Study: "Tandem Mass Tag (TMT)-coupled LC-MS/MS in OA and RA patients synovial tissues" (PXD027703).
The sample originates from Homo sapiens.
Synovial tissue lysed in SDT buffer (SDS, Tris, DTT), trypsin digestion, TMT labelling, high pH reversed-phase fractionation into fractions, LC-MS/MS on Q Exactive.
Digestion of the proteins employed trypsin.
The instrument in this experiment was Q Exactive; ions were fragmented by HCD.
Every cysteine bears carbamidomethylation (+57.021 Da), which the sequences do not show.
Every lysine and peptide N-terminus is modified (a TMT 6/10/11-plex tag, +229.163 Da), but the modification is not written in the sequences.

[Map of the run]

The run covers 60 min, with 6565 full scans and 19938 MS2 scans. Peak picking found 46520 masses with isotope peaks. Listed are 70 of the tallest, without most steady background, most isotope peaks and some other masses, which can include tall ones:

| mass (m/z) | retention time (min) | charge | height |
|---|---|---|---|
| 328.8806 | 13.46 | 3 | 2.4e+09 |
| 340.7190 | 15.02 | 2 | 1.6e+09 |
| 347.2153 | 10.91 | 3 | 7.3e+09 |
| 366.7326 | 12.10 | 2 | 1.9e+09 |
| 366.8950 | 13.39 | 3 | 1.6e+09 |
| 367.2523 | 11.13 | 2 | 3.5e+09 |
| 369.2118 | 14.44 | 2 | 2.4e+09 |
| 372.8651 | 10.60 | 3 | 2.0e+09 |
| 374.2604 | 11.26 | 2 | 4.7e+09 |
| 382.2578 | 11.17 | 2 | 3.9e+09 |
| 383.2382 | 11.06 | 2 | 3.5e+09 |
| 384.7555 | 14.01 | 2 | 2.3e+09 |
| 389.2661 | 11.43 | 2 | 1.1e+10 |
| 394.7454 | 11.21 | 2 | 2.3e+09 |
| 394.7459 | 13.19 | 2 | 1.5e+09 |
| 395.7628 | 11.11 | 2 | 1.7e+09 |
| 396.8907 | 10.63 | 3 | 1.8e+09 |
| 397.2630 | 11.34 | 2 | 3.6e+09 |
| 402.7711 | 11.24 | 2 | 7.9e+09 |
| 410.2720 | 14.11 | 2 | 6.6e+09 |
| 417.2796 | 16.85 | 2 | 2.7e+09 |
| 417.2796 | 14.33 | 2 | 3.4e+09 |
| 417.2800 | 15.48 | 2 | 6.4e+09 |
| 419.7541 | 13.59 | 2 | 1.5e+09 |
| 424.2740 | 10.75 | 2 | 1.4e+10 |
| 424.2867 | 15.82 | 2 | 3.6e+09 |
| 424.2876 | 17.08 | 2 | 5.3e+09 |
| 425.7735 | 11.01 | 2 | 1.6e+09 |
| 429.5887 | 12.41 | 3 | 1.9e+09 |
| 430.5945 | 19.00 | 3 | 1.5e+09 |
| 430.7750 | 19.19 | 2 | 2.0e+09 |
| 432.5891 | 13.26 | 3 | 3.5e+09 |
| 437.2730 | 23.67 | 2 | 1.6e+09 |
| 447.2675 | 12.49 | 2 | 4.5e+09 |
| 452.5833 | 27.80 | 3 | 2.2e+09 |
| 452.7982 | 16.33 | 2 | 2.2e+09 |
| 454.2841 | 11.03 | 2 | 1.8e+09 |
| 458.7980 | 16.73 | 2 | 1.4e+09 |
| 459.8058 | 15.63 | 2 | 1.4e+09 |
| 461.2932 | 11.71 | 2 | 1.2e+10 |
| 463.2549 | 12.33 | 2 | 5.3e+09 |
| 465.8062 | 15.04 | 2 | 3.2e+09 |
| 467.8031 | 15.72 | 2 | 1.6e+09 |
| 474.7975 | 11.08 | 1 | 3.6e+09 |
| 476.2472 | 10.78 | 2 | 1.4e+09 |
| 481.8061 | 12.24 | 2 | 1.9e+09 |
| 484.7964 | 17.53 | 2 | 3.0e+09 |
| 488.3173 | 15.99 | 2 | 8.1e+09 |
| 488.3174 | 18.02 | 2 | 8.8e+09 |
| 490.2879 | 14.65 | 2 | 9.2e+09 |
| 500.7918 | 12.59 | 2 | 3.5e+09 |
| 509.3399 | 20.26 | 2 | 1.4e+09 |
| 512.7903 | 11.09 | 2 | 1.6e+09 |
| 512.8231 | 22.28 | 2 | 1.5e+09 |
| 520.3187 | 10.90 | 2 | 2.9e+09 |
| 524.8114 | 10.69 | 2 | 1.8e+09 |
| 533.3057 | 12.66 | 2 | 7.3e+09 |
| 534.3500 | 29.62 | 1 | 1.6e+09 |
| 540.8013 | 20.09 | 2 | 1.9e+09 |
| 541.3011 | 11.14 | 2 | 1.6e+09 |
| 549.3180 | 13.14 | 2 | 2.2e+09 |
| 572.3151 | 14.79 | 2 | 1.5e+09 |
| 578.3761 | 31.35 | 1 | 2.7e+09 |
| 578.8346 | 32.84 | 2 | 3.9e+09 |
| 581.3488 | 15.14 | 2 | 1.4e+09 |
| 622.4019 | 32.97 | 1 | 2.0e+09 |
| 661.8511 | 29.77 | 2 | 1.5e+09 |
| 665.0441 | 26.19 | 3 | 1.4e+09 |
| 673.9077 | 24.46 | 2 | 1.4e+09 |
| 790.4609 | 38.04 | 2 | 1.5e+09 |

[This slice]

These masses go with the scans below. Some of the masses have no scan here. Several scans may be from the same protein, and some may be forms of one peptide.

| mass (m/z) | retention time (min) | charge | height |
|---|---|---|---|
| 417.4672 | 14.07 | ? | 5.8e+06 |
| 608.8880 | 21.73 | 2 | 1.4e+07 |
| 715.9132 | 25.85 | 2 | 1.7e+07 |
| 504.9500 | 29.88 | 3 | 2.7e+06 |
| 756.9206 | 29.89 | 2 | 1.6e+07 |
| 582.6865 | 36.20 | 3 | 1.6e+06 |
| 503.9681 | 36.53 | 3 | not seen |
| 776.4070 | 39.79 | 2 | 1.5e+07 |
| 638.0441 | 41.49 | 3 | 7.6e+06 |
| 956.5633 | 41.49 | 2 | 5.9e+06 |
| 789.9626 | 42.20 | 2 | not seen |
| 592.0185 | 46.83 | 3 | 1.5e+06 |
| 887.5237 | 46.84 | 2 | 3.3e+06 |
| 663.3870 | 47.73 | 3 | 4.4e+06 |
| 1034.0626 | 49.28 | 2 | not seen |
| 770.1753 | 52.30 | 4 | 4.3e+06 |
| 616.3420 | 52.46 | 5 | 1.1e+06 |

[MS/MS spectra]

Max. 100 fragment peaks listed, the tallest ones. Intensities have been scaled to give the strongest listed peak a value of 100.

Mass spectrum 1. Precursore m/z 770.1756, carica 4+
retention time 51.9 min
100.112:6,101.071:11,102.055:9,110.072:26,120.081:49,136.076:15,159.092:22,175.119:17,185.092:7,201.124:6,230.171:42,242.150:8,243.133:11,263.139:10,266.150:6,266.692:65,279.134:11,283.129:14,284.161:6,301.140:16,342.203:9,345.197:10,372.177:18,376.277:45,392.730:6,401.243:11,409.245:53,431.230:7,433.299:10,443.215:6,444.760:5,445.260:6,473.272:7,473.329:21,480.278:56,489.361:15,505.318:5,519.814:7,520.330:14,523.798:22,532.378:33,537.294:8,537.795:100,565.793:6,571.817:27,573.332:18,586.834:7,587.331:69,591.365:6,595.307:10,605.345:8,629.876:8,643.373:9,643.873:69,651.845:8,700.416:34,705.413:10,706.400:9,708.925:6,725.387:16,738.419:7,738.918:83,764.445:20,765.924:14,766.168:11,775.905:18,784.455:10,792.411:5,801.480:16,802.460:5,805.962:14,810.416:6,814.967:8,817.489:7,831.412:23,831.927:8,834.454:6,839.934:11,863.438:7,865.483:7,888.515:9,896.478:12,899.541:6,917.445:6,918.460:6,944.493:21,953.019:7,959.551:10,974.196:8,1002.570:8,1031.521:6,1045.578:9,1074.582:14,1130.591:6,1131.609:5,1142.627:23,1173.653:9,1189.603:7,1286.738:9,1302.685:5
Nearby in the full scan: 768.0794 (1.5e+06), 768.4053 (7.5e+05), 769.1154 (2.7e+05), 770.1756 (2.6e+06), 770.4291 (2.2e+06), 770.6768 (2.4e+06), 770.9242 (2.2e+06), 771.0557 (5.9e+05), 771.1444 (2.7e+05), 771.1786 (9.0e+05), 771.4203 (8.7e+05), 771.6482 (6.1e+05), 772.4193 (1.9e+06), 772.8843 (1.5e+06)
Assigned peaks:
y1: 175.119
y2: 532.378
y2²⁺: 266.692
y5: 801.480
y5²⁺: 401.243
y6: 888.515
y6²⁺: 444.760
y7: 959.551
y7²⁺: 480.278
y9: 1189.603
y9²⁺: 595.307
y10: 1302.685
y10²⁺: 651.845
y11²⁺: 725.387
y12²⁺: 775.905
y13²⁺: 839.934
y14²⁺: 896.478
y15²⁺: 953.019
b1: 345.197
b3: 817.489
b3²⁺: 409.245
b4²⁺: 473.272
b5: 1074.582
b5²⁺: 537.795
b6: 1173.653
b6²⁺: 587.331
b7: 1286.738
b7²⁺: 643.873
b8²⁺: 700.416
b9²⁺: 764.445
b10²⁺: 814.967
y5-NH3: 784.455
y5-NH3²⁺: 392.730
b10-H2O²⁺: 805.962
b16-NH3²⁺: 1130.591
precursor-NH3⁴⁺: 765.924
SP internal: 185.092
LQ internal: 242.150
EVL internal: 342.203
imm Q: 101.071
imm E: 102.055
imm F: 120.081
intact tag: 230.171
y6²⁺ isotope: 445.260
precursor-NH3⁴⁺ isotope: 766.168
Ranked matches:
#1 DKDQEVLLQTFLDDASPGDKR (confident, 99%)
Source protein: Apolipoprotein B-100 (APOB, P04114)

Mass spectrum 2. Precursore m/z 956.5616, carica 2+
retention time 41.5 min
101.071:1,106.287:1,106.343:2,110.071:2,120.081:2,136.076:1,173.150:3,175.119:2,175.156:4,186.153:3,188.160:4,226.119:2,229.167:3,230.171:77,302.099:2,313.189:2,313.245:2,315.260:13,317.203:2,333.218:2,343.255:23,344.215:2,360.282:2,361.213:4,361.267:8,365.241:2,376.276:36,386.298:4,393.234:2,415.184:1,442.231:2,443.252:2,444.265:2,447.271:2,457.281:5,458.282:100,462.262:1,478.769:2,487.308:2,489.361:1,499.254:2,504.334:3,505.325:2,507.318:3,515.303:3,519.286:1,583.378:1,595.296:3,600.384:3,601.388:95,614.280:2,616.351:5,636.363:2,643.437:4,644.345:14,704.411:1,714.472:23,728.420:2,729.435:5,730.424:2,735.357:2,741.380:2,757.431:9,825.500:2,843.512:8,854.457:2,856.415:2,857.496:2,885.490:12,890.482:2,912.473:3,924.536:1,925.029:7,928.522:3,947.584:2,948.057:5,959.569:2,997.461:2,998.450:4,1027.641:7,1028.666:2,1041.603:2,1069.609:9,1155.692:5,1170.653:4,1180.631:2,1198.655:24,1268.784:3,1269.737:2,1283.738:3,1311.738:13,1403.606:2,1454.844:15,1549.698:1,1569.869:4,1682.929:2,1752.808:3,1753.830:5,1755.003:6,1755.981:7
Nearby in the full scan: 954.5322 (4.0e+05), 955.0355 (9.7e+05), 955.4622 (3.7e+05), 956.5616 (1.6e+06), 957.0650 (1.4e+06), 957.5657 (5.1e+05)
Assigned peaks:
y1: 376.276
y2: 504.334
y3: 601.388
y4: 714.472
y5: 843.512
y7: 1027.641
y8: 1155.692
y9: 1268.784
y11: 1454.844
y12: 1569.869
b1: 343.255
b2: 458.282
b3: 515.303
b4: 644.345
b5: 757.431
b6: 885.490
b8: 1069.609
b9: 1198.655
b10: 1311.738
y3-H2O: 583.378
y5-H2O: 825.500
a1: 315.260
a3: 487.308
a4: 616.351
a5: 729.435
a6: 857.496
a9: 1170.653
a10: 1283.738
precursor-NH3²⁺: 948.057
PQ internal: 226.119
N(deam)GE internal: 302.099
IQA internal: 313.189
N(deam)GEI internal: 415.184
EIQA internal: 442.231
imm Q: 101.071
intact tag: 230.171
Ranked matches:
#1 LN(deam)GEIQALELPQK (confident, 99%)
Source protein: Apolipoprotein B-100 (APOB, P04114)

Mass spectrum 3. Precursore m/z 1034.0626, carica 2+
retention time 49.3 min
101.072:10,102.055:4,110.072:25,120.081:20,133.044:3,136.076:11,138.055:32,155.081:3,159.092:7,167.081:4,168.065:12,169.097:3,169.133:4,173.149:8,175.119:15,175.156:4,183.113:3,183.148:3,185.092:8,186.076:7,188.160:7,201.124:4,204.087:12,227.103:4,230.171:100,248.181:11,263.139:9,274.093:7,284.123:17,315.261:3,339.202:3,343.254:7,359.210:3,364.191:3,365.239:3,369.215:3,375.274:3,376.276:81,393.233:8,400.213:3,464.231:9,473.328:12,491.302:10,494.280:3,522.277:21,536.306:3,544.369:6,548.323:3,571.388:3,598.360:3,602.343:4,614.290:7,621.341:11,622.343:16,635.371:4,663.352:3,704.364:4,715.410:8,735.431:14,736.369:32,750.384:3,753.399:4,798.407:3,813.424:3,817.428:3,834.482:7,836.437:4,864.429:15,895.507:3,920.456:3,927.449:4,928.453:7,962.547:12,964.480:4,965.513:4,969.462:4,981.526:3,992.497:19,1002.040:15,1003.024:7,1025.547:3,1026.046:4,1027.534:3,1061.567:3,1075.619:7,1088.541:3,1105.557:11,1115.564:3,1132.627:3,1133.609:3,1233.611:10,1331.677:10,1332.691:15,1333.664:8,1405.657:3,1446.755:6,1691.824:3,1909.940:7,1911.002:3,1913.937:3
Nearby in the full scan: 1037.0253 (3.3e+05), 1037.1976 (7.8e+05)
Assigned peaks:
y1: 376.276
y2: 491.302
y3: 622.343
y4: 735.431
y5: 834.482
y6: 962.547
y7: 1075.619
y8²⁺: 602.343
y10: 1446.755
b1: 393.233
b2: 522.277
b3: 621.341
b4: 736.369
b5: 864.429
b6: 992.497
b7: 1105.557
b8: 1233.611
b9: 1332.691
b12: 1691.824
b7-NH3: 1088.541
a1: 365.239
a2: 494.280
precursor-NH3²⁺: 1025.547
imm Q: 101.072
imm E: 102.055
imm Y: 136.076
intact tag: 230.171
precursor-NH3²⁺ isotope: 1026.046
Ranked matches:
#1 YEVDQQIQVLMDK (confident, 99%)
Source protein: Apolipoprotein B-100 (APOB, P04114)

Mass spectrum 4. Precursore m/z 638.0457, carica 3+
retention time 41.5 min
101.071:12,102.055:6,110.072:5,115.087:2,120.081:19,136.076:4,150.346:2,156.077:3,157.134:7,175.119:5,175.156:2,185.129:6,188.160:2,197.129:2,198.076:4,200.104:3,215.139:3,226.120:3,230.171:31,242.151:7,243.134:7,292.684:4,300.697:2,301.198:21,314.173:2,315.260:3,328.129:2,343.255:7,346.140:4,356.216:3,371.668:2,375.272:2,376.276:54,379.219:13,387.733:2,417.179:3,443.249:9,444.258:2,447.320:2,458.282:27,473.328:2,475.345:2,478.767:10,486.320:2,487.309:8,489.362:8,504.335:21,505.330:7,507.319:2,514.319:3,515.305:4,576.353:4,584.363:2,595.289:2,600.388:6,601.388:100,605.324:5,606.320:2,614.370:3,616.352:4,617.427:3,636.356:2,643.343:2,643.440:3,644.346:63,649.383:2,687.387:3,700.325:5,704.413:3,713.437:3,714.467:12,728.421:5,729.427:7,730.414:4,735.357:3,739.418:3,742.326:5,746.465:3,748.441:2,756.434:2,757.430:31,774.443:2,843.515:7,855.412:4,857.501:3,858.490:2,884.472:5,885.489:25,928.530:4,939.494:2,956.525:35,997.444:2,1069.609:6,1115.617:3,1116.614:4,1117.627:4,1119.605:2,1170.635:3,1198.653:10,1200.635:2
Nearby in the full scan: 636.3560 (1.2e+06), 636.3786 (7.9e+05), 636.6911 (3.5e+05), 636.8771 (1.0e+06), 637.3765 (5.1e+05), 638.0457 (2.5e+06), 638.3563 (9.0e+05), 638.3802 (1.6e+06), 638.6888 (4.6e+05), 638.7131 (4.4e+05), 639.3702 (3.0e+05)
The same neutral mass as scan 2, in a different charge state and at about the same time. The peaks in common include scan 2's b6, b8, b9, y1, y2, y3, y4 and y5.
Assigned peaks:
y1: 376.276
y2: 504.335
y3: 601.388
y3²⁺: 301.198
y4: 714.467
y5: 843.515
y7²⁺: 514.319
b1: 343.255
b2: 458.282
b3: 515.305
b4: 644.346
b5: 757.430
b6: 885.489
b7: 956.525
b8: 1069.609
b9: 1198.653
y3-NH3: 584.363
y3-NH3²⁺: 292.684
b5-H2O: 739.418
b7-NH3: 939.494
a1: 315.260
a3: 487.309
a4: 616.352
a7: 928.530
AL-CO internal: 157.134
AL internal: 185.129
QA internal: 200.104
EI-CO internal: 215.139
PQ internal: 226.120
IQ internal: 242.151
EI internal: 243.134
ALE internal: 314.173
LEL internal: 356.216
imm Q: 101.071
imm E: 102.055
intact tag: 230.171
Ranked matches:
#1 LN(deam)GEIQALELPQK (confident, 99%)
Source protein: Apolipoprotein B-100 (APOB, P04114)

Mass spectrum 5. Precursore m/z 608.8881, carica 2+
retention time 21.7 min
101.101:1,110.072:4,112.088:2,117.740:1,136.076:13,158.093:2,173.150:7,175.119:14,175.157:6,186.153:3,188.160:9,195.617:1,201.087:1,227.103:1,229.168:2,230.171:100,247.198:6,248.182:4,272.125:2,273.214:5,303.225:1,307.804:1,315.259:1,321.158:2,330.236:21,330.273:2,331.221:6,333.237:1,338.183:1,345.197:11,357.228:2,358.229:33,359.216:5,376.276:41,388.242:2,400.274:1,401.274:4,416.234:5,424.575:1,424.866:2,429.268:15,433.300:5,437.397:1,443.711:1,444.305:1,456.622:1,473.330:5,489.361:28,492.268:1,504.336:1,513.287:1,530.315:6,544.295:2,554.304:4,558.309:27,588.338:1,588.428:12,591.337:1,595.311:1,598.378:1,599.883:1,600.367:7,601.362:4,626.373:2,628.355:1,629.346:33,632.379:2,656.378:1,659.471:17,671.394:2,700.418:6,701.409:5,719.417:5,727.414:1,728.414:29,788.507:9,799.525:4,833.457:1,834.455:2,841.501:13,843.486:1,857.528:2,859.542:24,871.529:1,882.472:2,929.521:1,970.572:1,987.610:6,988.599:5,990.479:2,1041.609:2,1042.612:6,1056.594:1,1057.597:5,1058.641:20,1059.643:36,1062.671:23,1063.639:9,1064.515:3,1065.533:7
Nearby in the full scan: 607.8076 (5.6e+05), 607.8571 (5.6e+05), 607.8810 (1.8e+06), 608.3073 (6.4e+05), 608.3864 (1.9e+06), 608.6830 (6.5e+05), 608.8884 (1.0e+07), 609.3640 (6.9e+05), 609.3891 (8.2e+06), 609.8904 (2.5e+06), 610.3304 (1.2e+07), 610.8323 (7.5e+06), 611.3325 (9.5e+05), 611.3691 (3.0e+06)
Assigned peaks:
y1: 376.276
y2: 489.361
y3: 588.428
y4: 659.471
y4²⁺: 330.236
y5: 788.507
y6: 859.542
b1: 358.229
b2: 429.268
b3: 558.309
b4: 629.346
b5: 728.414
b6: 841.501
a2: 401.274
a3: 530.315
a5: 700.418
precursor-H2O²⁺: 599.883
AE internal: 201.087
AEA internal: 272.125
intact tag: 230.171
Ranked matches:
#1 QAEAVLK (confident, 99%)
Source protein: Apolipoprotein B-100 (APOB, P04114)

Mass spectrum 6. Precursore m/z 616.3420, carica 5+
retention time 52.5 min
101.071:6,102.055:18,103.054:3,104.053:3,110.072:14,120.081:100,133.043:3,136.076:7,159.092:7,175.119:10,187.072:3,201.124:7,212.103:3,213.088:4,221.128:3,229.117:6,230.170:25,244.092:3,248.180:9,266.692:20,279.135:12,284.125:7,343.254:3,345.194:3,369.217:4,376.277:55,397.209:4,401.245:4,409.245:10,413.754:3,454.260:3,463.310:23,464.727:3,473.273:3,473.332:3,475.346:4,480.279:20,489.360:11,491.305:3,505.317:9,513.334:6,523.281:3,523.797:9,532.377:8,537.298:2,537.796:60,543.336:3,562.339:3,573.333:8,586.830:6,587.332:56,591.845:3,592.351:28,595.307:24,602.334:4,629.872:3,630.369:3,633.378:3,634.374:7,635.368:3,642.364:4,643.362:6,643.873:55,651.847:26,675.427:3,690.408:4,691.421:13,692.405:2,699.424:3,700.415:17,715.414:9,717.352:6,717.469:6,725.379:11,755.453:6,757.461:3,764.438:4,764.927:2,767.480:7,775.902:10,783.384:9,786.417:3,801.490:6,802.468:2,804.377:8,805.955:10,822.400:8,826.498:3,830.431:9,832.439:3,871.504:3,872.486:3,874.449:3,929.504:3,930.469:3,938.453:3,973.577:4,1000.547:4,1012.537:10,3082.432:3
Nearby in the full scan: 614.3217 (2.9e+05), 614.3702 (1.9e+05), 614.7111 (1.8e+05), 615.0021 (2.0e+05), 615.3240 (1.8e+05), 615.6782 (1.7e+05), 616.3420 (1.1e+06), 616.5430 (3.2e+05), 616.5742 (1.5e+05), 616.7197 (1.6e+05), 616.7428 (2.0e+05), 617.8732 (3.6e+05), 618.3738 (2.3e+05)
Same neutral mass as scan 1, at another charge. Shared peaks include that scan's y2²⁺, y5, y5²⁺, y7²⁺, y9²⁺, y10²⁺, y11²⁺ and y12²⁺.
Assigned peaks:
y1: 175.119
y2: 532.377
y2²⁺: 266.692
y5: 801.490
y5²⁺: 401.245
y7²⁺: 480.279
y9²⁺: 595.307
y9³⁺: 397.209
y10²⁺: 651.847
y11²⁺: 725.379
y12²⁺: 775.902
b1: 345.194
b3²⁺: 409.245
b4²⁺: 473.273
b5²⁺: 537.796
b6²⁺: 587.332
b7²⁺: 643.873
b8²⁺: 700.415
b9²⁺: 764.438
y3-NH3: 630.369
b7-NH3²⁺: 635.368
b8-H2O²⁺: 691.421
b10-H2O²⁺: 805.955
DA internal: 187.072
EV-CO internal: 201.124
EV internal: 229.117
DQ internal: 244.092
imm Q: 101.071
imm E: 102.055
imm F: 120.081
intact tag: 230.170
Ranked matches:
#1 DKDQEVLLQTFLDDASPGDKR (confident, 99%)
Source protein: Apolipoprotein B-100 (APOB, P04114)

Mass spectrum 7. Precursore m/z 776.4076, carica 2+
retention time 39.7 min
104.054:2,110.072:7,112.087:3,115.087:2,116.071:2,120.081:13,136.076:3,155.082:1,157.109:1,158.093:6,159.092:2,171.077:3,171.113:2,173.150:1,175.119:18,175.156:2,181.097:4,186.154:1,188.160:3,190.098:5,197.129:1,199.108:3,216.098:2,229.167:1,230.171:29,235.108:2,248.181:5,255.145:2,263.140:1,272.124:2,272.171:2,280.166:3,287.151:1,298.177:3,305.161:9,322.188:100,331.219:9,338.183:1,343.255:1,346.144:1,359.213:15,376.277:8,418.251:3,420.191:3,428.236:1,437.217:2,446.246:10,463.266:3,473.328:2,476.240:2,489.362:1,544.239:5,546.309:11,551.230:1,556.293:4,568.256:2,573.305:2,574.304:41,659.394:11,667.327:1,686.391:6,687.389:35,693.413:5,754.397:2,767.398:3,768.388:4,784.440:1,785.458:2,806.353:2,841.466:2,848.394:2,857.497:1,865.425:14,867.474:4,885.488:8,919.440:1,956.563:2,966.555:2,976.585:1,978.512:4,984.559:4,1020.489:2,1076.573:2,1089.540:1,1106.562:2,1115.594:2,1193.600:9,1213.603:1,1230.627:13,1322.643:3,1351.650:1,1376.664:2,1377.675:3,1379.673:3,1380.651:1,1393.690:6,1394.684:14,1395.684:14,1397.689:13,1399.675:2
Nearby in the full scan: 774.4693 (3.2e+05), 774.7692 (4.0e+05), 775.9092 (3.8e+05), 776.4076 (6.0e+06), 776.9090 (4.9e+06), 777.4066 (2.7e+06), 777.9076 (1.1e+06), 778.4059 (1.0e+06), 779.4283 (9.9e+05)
Assigned peaks:
y1: 175.119
y2: 322.188
y3: 437.217
y4: 568.256
y5: 667.327
y7: 865.425
y8: 978.512
y9: 1106.562
y10: 1193.600
b1: 359.213
b2: 446.246
b3: 574.304
b4: 687.389
b5: 784.440
b6: 885.488
b7: 984.559
b8: 1115.594
b9: 1230.627
y1-H2O: 157.109
y1-NH3: 158.093
y2-NH3: 305.161
y3-NH3: 420.191
y4-NH3: 551.230
y7-NH3: 848.394
y9-NH3: 1089.540
b2-H2O: 428.236
b3-H2O: 556.293
b6-H2O: 867.474
b7-H2O: 966.555
b9-NH3: 1213.603
a1: 331.219
a2: 418.251
a3: 546.309
a4: 659.394
a6: 857.497
a7: 956.563
precursor-H2O²⁺: 767.398
PT-CO internal: 171.113
PT-H2O internal: 181.097
PT internal: 199.108
SQ internal: 216.098
PTV-H2O internal: 280.166
PTV internal: 298.177
VMD internal: 346.144
imm M: 104.054
imm R-NH3: 112.087
imm F: 120.081
intact tag: 230.171
Ranked matches:
#1 ESQLPTVMDFR (confident, 99%)
Source protein: Apolipoprotein B-100 (APOB, P04114)

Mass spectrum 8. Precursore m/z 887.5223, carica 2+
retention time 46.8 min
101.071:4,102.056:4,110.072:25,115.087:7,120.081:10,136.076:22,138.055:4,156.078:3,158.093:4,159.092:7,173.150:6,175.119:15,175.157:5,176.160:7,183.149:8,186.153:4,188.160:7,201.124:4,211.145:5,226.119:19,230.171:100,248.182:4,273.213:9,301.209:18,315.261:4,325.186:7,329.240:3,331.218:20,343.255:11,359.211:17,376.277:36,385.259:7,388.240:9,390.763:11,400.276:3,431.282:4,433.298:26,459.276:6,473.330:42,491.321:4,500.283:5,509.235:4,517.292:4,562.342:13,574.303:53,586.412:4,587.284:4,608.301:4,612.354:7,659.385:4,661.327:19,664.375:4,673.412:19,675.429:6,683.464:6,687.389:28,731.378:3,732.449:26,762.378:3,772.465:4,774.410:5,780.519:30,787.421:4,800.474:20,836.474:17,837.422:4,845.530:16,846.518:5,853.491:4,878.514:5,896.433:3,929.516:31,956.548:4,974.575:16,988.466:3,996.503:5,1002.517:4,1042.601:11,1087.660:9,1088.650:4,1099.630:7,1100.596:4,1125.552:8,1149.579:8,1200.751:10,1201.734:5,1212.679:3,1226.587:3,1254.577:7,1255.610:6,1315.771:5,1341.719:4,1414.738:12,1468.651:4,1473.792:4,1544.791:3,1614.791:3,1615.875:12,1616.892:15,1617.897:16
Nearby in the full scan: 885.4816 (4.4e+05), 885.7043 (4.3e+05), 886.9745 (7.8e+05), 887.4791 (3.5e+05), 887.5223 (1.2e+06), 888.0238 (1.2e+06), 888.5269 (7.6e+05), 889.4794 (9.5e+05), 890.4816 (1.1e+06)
Assigned peaks:
y1: 376.277
y2: 433.298
y3: 562.342
y4: 675.429
y5: 732.449
y6: 845.530
y7: 974.575
y8: 1087.660
y9: 1200.751
y10: 1315.771
b1: 301.209
b2: 388.240
b3: 459.276
b4: 574.303
b5: 687.389
b6: 800.474
b7: 929.516
b8: 1042.601
b9: 1099.630
a1: 273.213
a3: 431.282
precursor-H2O²⁺: 878.514
imm E: 102.056
intact tag: 230.171
Ranked matches:
#1 ASADLIEIGLEGK (confident, 99%)
Source protein: Apolipoprotein B-100 (APOB, P04114)

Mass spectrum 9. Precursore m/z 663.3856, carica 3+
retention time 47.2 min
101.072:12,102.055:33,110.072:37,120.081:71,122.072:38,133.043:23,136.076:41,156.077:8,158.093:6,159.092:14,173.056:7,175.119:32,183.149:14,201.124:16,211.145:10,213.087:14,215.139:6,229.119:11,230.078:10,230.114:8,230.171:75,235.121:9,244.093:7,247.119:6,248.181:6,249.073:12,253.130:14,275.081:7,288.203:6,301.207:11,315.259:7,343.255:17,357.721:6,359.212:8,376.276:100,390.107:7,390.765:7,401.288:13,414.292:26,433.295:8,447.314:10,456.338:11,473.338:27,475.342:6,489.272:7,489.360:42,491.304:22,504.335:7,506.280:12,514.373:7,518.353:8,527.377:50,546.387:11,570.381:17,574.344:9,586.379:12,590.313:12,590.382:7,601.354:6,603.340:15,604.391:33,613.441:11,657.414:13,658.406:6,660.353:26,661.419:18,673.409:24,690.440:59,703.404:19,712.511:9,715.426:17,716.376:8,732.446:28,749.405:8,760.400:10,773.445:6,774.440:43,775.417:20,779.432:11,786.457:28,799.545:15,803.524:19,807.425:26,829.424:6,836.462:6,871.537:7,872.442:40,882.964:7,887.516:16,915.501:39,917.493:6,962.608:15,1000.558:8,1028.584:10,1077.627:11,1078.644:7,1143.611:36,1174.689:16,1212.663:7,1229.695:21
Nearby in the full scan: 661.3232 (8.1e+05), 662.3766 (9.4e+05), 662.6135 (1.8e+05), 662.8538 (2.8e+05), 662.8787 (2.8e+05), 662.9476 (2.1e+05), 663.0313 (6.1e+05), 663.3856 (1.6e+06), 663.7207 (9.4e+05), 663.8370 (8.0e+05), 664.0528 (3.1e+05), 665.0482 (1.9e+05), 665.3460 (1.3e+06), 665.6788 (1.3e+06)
Assigned peaks:
y1: 376.276
y2: 489.360
y3: 604.391
y4: 732.446
b1: 343.255
b2: 456.338
b3: 570.381
b4: 657.414
b5: 786.457
b6: 915.501
b7: 1028.584
b8: 1143.611
y3-H2O: 586.379
y4-NH3: 715.426
y4-H2O²⁺: 357.721
a1: 315.259
imm Q: 101.072
imm E: 102.055
intact tag: 230.171
Ranked matches:
#1 ILNSEELDIQDLK (confident, 99%)
Source protein: Apolipoprotein B-100 (APOB, P04114)

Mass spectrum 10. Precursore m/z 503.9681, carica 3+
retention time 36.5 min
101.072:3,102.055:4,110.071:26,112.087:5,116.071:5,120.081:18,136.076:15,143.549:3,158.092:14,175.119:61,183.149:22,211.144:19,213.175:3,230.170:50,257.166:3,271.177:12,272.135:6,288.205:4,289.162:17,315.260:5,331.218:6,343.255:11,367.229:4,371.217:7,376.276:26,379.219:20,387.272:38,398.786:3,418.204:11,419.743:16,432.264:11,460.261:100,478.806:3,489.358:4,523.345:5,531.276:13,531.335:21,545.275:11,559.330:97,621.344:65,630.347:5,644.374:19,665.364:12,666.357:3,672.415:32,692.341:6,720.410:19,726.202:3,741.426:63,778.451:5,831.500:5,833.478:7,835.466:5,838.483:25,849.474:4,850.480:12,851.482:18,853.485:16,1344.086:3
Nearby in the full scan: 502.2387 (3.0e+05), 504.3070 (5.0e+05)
Assigned peaks:
y1: 175.119
y2: 289.162
y3: 418.204
y5: 644.374
y6: 741.426
y6²⁺: 371.217
y7: 838.483
y7²⁺: 419.743
b1: 331.218
b2: 460.261
b3: 559.330
b4: 672.415
y1-NH3: 158.092
y2-NH3: 272.135
a2: 432.264
a3: 531.335
IP-CO internal: 183.149
IP internal: 211.144
imm E: 102.055
imm R-NH3: 112.087
intact tag: 230.170
Ranked matches:
#1 TEVIPPLIENR (confident, 99%)
Source protein: Apolipoprotein B-100 (APOB, P04114)

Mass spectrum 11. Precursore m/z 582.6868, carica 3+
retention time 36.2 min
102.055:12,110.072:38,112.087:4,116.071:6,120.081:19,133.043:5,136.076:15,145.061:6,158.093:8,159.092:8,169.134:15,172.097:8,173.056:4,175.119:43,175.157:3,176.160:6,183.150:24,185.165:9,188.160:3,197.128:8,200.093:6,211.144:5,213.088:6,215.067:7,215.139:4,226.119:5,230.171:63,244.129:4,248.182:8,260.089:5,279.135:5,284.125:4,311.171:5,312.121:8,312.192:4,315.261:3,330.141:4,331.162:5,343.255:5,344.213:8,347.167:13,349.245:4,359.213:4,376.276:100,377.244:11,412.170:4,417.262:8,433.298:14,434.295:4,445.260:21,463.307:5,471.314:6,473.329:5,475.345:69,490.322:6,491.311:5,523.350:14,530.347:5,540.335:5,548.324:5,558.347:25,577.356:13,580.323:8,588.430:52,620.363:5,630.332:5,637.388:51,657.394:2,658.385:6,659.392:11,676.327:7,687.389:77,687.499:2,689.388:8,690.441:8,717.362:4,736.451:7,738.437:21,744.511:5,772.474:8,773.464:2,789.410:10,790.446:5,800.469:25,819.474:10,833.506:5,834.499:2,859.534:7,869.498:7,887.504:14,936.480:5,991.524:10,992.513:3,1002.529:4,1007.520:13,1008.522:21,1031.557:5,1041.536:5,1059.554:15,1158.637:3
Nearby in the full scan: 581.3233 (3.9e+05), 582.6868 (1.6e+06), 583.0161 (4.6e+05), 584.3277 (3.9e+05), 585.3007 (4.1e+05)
Assigned peaks:
y1: 376.276
y2: 475.345
y3: 588.430
y4: 687.499
y5: 744.511
b1: 344.213
b2: 445.260
b3: 558.347
b4: 687.389
b5: 800.469
b6: 887.504
b7: 1002.529
b8: 1059.554
b3-H2O: 540.335
b6-H2O: 869.498
b8-H2O: 1041.536
a2: 417.262
a3: 530.347
a4: 659.392
a5: 772.474
a8: 1031.557
SN(deam)G internal: 260.089
imm E: 102.055
intact tag: 230.171
Ranked matches:
#1 NTLELSN(deam)GVIVK (confident, 99%)
Source protein: Apolipoprotein B-100 (APOB, P04114)

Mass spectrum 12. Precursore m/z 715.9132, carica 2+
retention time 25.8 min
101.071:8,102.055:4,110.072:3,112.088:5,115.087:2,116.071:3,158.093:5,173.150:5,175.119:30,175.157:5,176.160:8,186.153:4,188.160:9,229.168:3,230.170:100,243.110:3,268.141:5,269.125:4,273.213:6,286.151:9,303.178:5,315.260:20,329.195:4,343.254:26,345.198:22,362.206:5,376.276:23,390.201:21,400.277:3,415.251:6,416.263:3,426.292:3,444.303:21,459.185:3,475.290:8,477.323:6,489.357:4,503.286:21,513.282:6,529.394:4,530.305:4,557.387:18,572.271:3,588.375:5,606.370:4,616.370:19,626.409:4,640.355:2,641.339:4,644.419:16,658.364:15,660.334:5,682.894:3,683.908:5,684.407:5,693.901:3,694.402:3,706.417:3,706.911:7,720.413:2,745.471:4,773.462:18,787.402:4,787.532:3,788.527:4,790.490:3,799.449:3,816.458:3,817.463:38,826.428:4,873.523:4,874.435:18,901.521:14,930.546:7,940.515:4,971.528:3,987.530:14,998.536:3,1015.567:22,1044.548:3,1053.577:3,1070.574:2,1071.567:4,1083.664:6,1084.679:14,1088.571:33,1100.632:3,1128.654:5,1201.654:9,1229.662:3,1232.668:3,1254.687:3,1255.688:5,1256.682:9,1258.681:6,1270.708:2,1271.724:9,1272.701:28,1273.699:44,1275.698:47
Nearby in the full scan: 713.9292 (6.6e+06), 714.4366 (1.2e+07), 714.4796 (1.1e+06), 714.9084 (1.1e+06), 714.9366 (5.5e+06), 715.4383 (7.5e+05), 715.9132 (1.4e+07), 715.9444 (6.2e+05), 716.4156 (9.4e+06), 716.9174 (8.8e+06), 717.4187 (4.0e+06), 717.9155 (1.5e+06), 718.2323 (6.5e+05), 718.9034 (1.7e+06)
Assigned peaks:
y1: 175.119
y2: 303.178
y3: 416.263
y4: 530.305
y5: 658.364
y6: 787.402
y7: 874.435
y8: 987.530
y9: 1088.571
b1: 343.254
b2: 444.303
b3: 557.387
b4: 644.419
b5: 773.462
b6: 901.521
b7: 1015.567
b8: 1128.654
y1-NH3: 158.093
y2-NH3: 286.151
y4-NH3: 513.282
y5-NH3: 641.339
b2-H2O: 426.292
b4-H2O: 626.409
b7-NH3: 998.536
a1: 315.260
a3: 529.394
a5: 745.471
a6: 873.523
precursor-H2O²⁺: 706.911
SEQN internal: 459.185
imm Q: 101.071
imm E: 102.055
imm R-NH3: 112.088
intact tag: 230.170
Ranked matches:
#1 LTISEQNIQR (confident, 99%)
Source protein: Apolipoprotein B-100 (APOB, P04114)

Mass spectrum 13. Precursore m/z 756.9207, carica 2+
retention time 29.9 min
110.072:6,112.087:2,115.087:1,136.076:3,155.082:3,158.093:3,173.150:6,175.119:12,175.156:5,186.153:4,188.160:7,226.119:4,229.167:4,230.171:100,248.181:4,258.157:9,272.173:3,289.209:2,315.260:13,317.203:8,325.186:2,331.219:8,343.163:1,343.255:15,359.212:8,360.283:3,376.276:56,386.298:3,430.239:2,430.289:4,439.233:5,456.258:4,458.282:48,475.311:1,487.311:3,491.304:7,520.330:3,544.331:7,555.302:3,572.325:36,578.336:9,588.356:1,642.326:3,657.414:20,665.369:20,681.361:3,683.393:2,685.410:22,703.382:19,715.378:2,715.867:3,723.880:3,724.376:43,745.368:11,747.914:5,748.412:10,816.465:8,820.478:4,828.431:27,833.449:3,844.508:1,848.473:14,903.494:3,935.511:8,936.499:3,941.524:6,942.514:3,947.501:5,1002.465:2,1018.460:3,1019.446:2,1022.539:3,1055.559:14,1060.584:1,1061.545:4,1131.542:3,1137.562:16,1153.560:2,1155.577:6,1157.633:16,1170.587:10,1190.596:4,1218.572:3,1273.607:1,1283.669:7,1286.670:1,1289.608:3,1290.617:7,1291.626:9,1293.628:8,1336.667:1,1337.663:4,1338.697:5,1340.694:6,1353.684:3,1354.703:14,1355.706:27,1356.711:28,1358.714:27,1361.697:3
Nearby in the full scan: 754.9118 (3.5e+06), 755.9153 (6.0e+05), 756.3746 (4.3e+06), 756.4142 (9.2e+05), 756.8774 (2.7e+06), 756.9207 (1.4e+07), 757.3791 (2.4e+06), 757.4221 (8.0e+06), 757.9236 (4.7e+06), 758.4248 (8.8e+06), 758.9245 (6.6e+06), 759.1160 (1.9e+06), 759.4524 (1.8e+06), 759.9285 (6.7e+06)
Assigned peaks:
y1: 376.276
y2: 491.304
y3: 578.336
y4: 665.369
y5: 828.431
y6: 941.524
y7: 1055.559
y8: 1170.587
b1: 343.255
b2: 458.282
b3: 572.325
b4: 685.410
b5: 848.473
b6: 935.511
b7: 1022.539
b8: 1137.562
y8-NH3: 1153.560
b3-NH3: 555.302
a1: 315.260
a2: 430.289
a3: 544.331
a4: 657.414
a5: 820.478
precursor-H2O²⁺: 747.914
precursor-NH3²⁺: 748.412
DNI internal: 343.163
imm Y: 136.076
intact tag: 230.171
Ranked matches:
#1 LDNIYSSDK (confident, 99%)
Source protein: Apolipoprotein B-100 (APOB, P04114)

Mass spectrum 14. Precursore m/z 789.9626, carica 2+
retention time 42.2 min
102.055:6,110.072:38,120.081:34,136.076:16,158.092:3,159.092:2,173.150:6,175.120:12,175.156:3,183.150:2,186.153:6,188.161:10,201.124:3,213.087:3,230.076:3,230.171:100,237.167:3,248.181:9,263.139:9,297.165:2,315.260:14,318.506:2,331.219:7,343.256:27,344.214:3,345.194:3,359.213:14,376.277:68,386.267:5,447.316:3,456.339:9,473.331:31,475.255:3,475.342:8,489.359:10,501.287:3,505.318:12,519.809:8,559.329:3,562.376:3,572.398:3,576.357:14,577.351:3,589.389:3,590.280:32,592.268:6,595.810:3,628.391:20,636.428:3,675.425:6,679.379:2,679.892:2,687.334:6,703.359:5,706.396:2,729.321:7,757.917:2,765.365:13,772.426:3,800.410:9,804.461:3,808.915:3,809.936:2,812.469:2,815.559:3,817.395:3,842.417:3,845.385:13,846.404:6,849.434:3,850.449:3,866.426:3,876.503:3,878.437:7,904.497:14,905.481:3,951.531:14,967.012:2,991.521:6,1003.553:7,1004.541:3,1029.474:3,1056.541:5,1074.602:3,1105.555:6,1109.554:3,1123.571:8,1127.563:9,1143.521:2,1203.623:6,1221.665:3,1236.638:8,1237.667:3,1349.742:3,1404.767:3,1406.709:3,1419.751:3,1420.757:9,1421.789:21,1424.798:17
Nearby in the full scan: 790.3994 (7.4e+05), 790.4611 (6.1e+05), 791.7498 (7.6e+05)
Assigned peaks:
y1: 376.277
y2: 505.318
y3: 576.357
y4: 675.425
y5: 804.461
y6: 951.531
y8: 1123.571
b1: 343.256
b2: 456.339
b4: 628.391
b6: 904.497
b7: 1003.553
b8: 1074.602
b9: 1203.623
y3-NH3: 559.329
y8-H2O: 1105.555
a1: 315.260
a6: 876.503
imm E: 102.055
imm F: 120.081
intact tag: 230.171
Ranked matches:
#1 LIGDFEVAEK (confident, 99%)
Source protein: Apolipoprotein B-100 (APOB, P04114)

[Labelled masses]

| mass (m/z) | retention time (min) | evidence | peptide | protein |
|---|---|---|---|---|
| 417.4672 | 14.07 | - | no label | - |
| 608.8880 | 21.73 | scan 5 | QAEAVLK | APOB |
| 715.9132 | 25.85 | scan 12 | LTISEQNIQR | APOB |
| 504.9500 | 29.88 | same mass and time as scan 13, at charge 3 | LDNIYSSDK | APOB |
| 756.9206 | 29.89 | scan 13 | LDNIYSSDK | APOB |
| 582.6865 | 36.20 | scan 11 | NTLELSN(deam)GVIVK | APOB |
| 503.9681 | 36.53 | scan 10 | TEVIPPLIENR | APOB |
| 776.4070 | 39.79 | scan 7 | ESQLPTVMDFR | APOB |
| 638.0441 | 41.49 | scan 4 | LN(deam)GEIQALELPQK | APOB |
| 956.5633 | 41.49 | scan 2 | LN(deam)GEIQALELPQK | APOB |
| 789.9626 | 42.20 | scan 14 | LIGDFEVAEK | APOB |
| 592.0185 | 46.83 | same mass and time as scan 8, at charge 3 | ASADLIEIGLEGK | APOB |
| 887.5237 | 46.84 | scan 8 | ASADLIEIGLEGK | APOB |
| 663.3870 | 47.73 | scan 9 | ILNSEELDIQDLK | APOB |
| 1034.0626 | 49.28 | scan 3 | YEVDQQIQVLMDK | APOB |
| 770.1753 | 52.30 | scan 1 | DKDQEVLLQTFLDDASPGDKR | APOB |
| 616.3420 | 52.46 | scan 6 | DKDQEVLLQTFLDDASPGDKR | APOB |

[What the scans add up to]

- Scans 1, 2, 3, 4, 5, 6, 7, 8, 9, 10, 11, 12, 13 and 14: 12 peptides of Apolipoprotein B-100 (APOB, P04114). These scans cover residues 321-327, 335-344, 538-558, 600-612, 621-631, 683-695, 950-960, 1770-1778, 2324-2333, 2348-2360, 2450-2462 and 2865-2876 of its 4563 residues.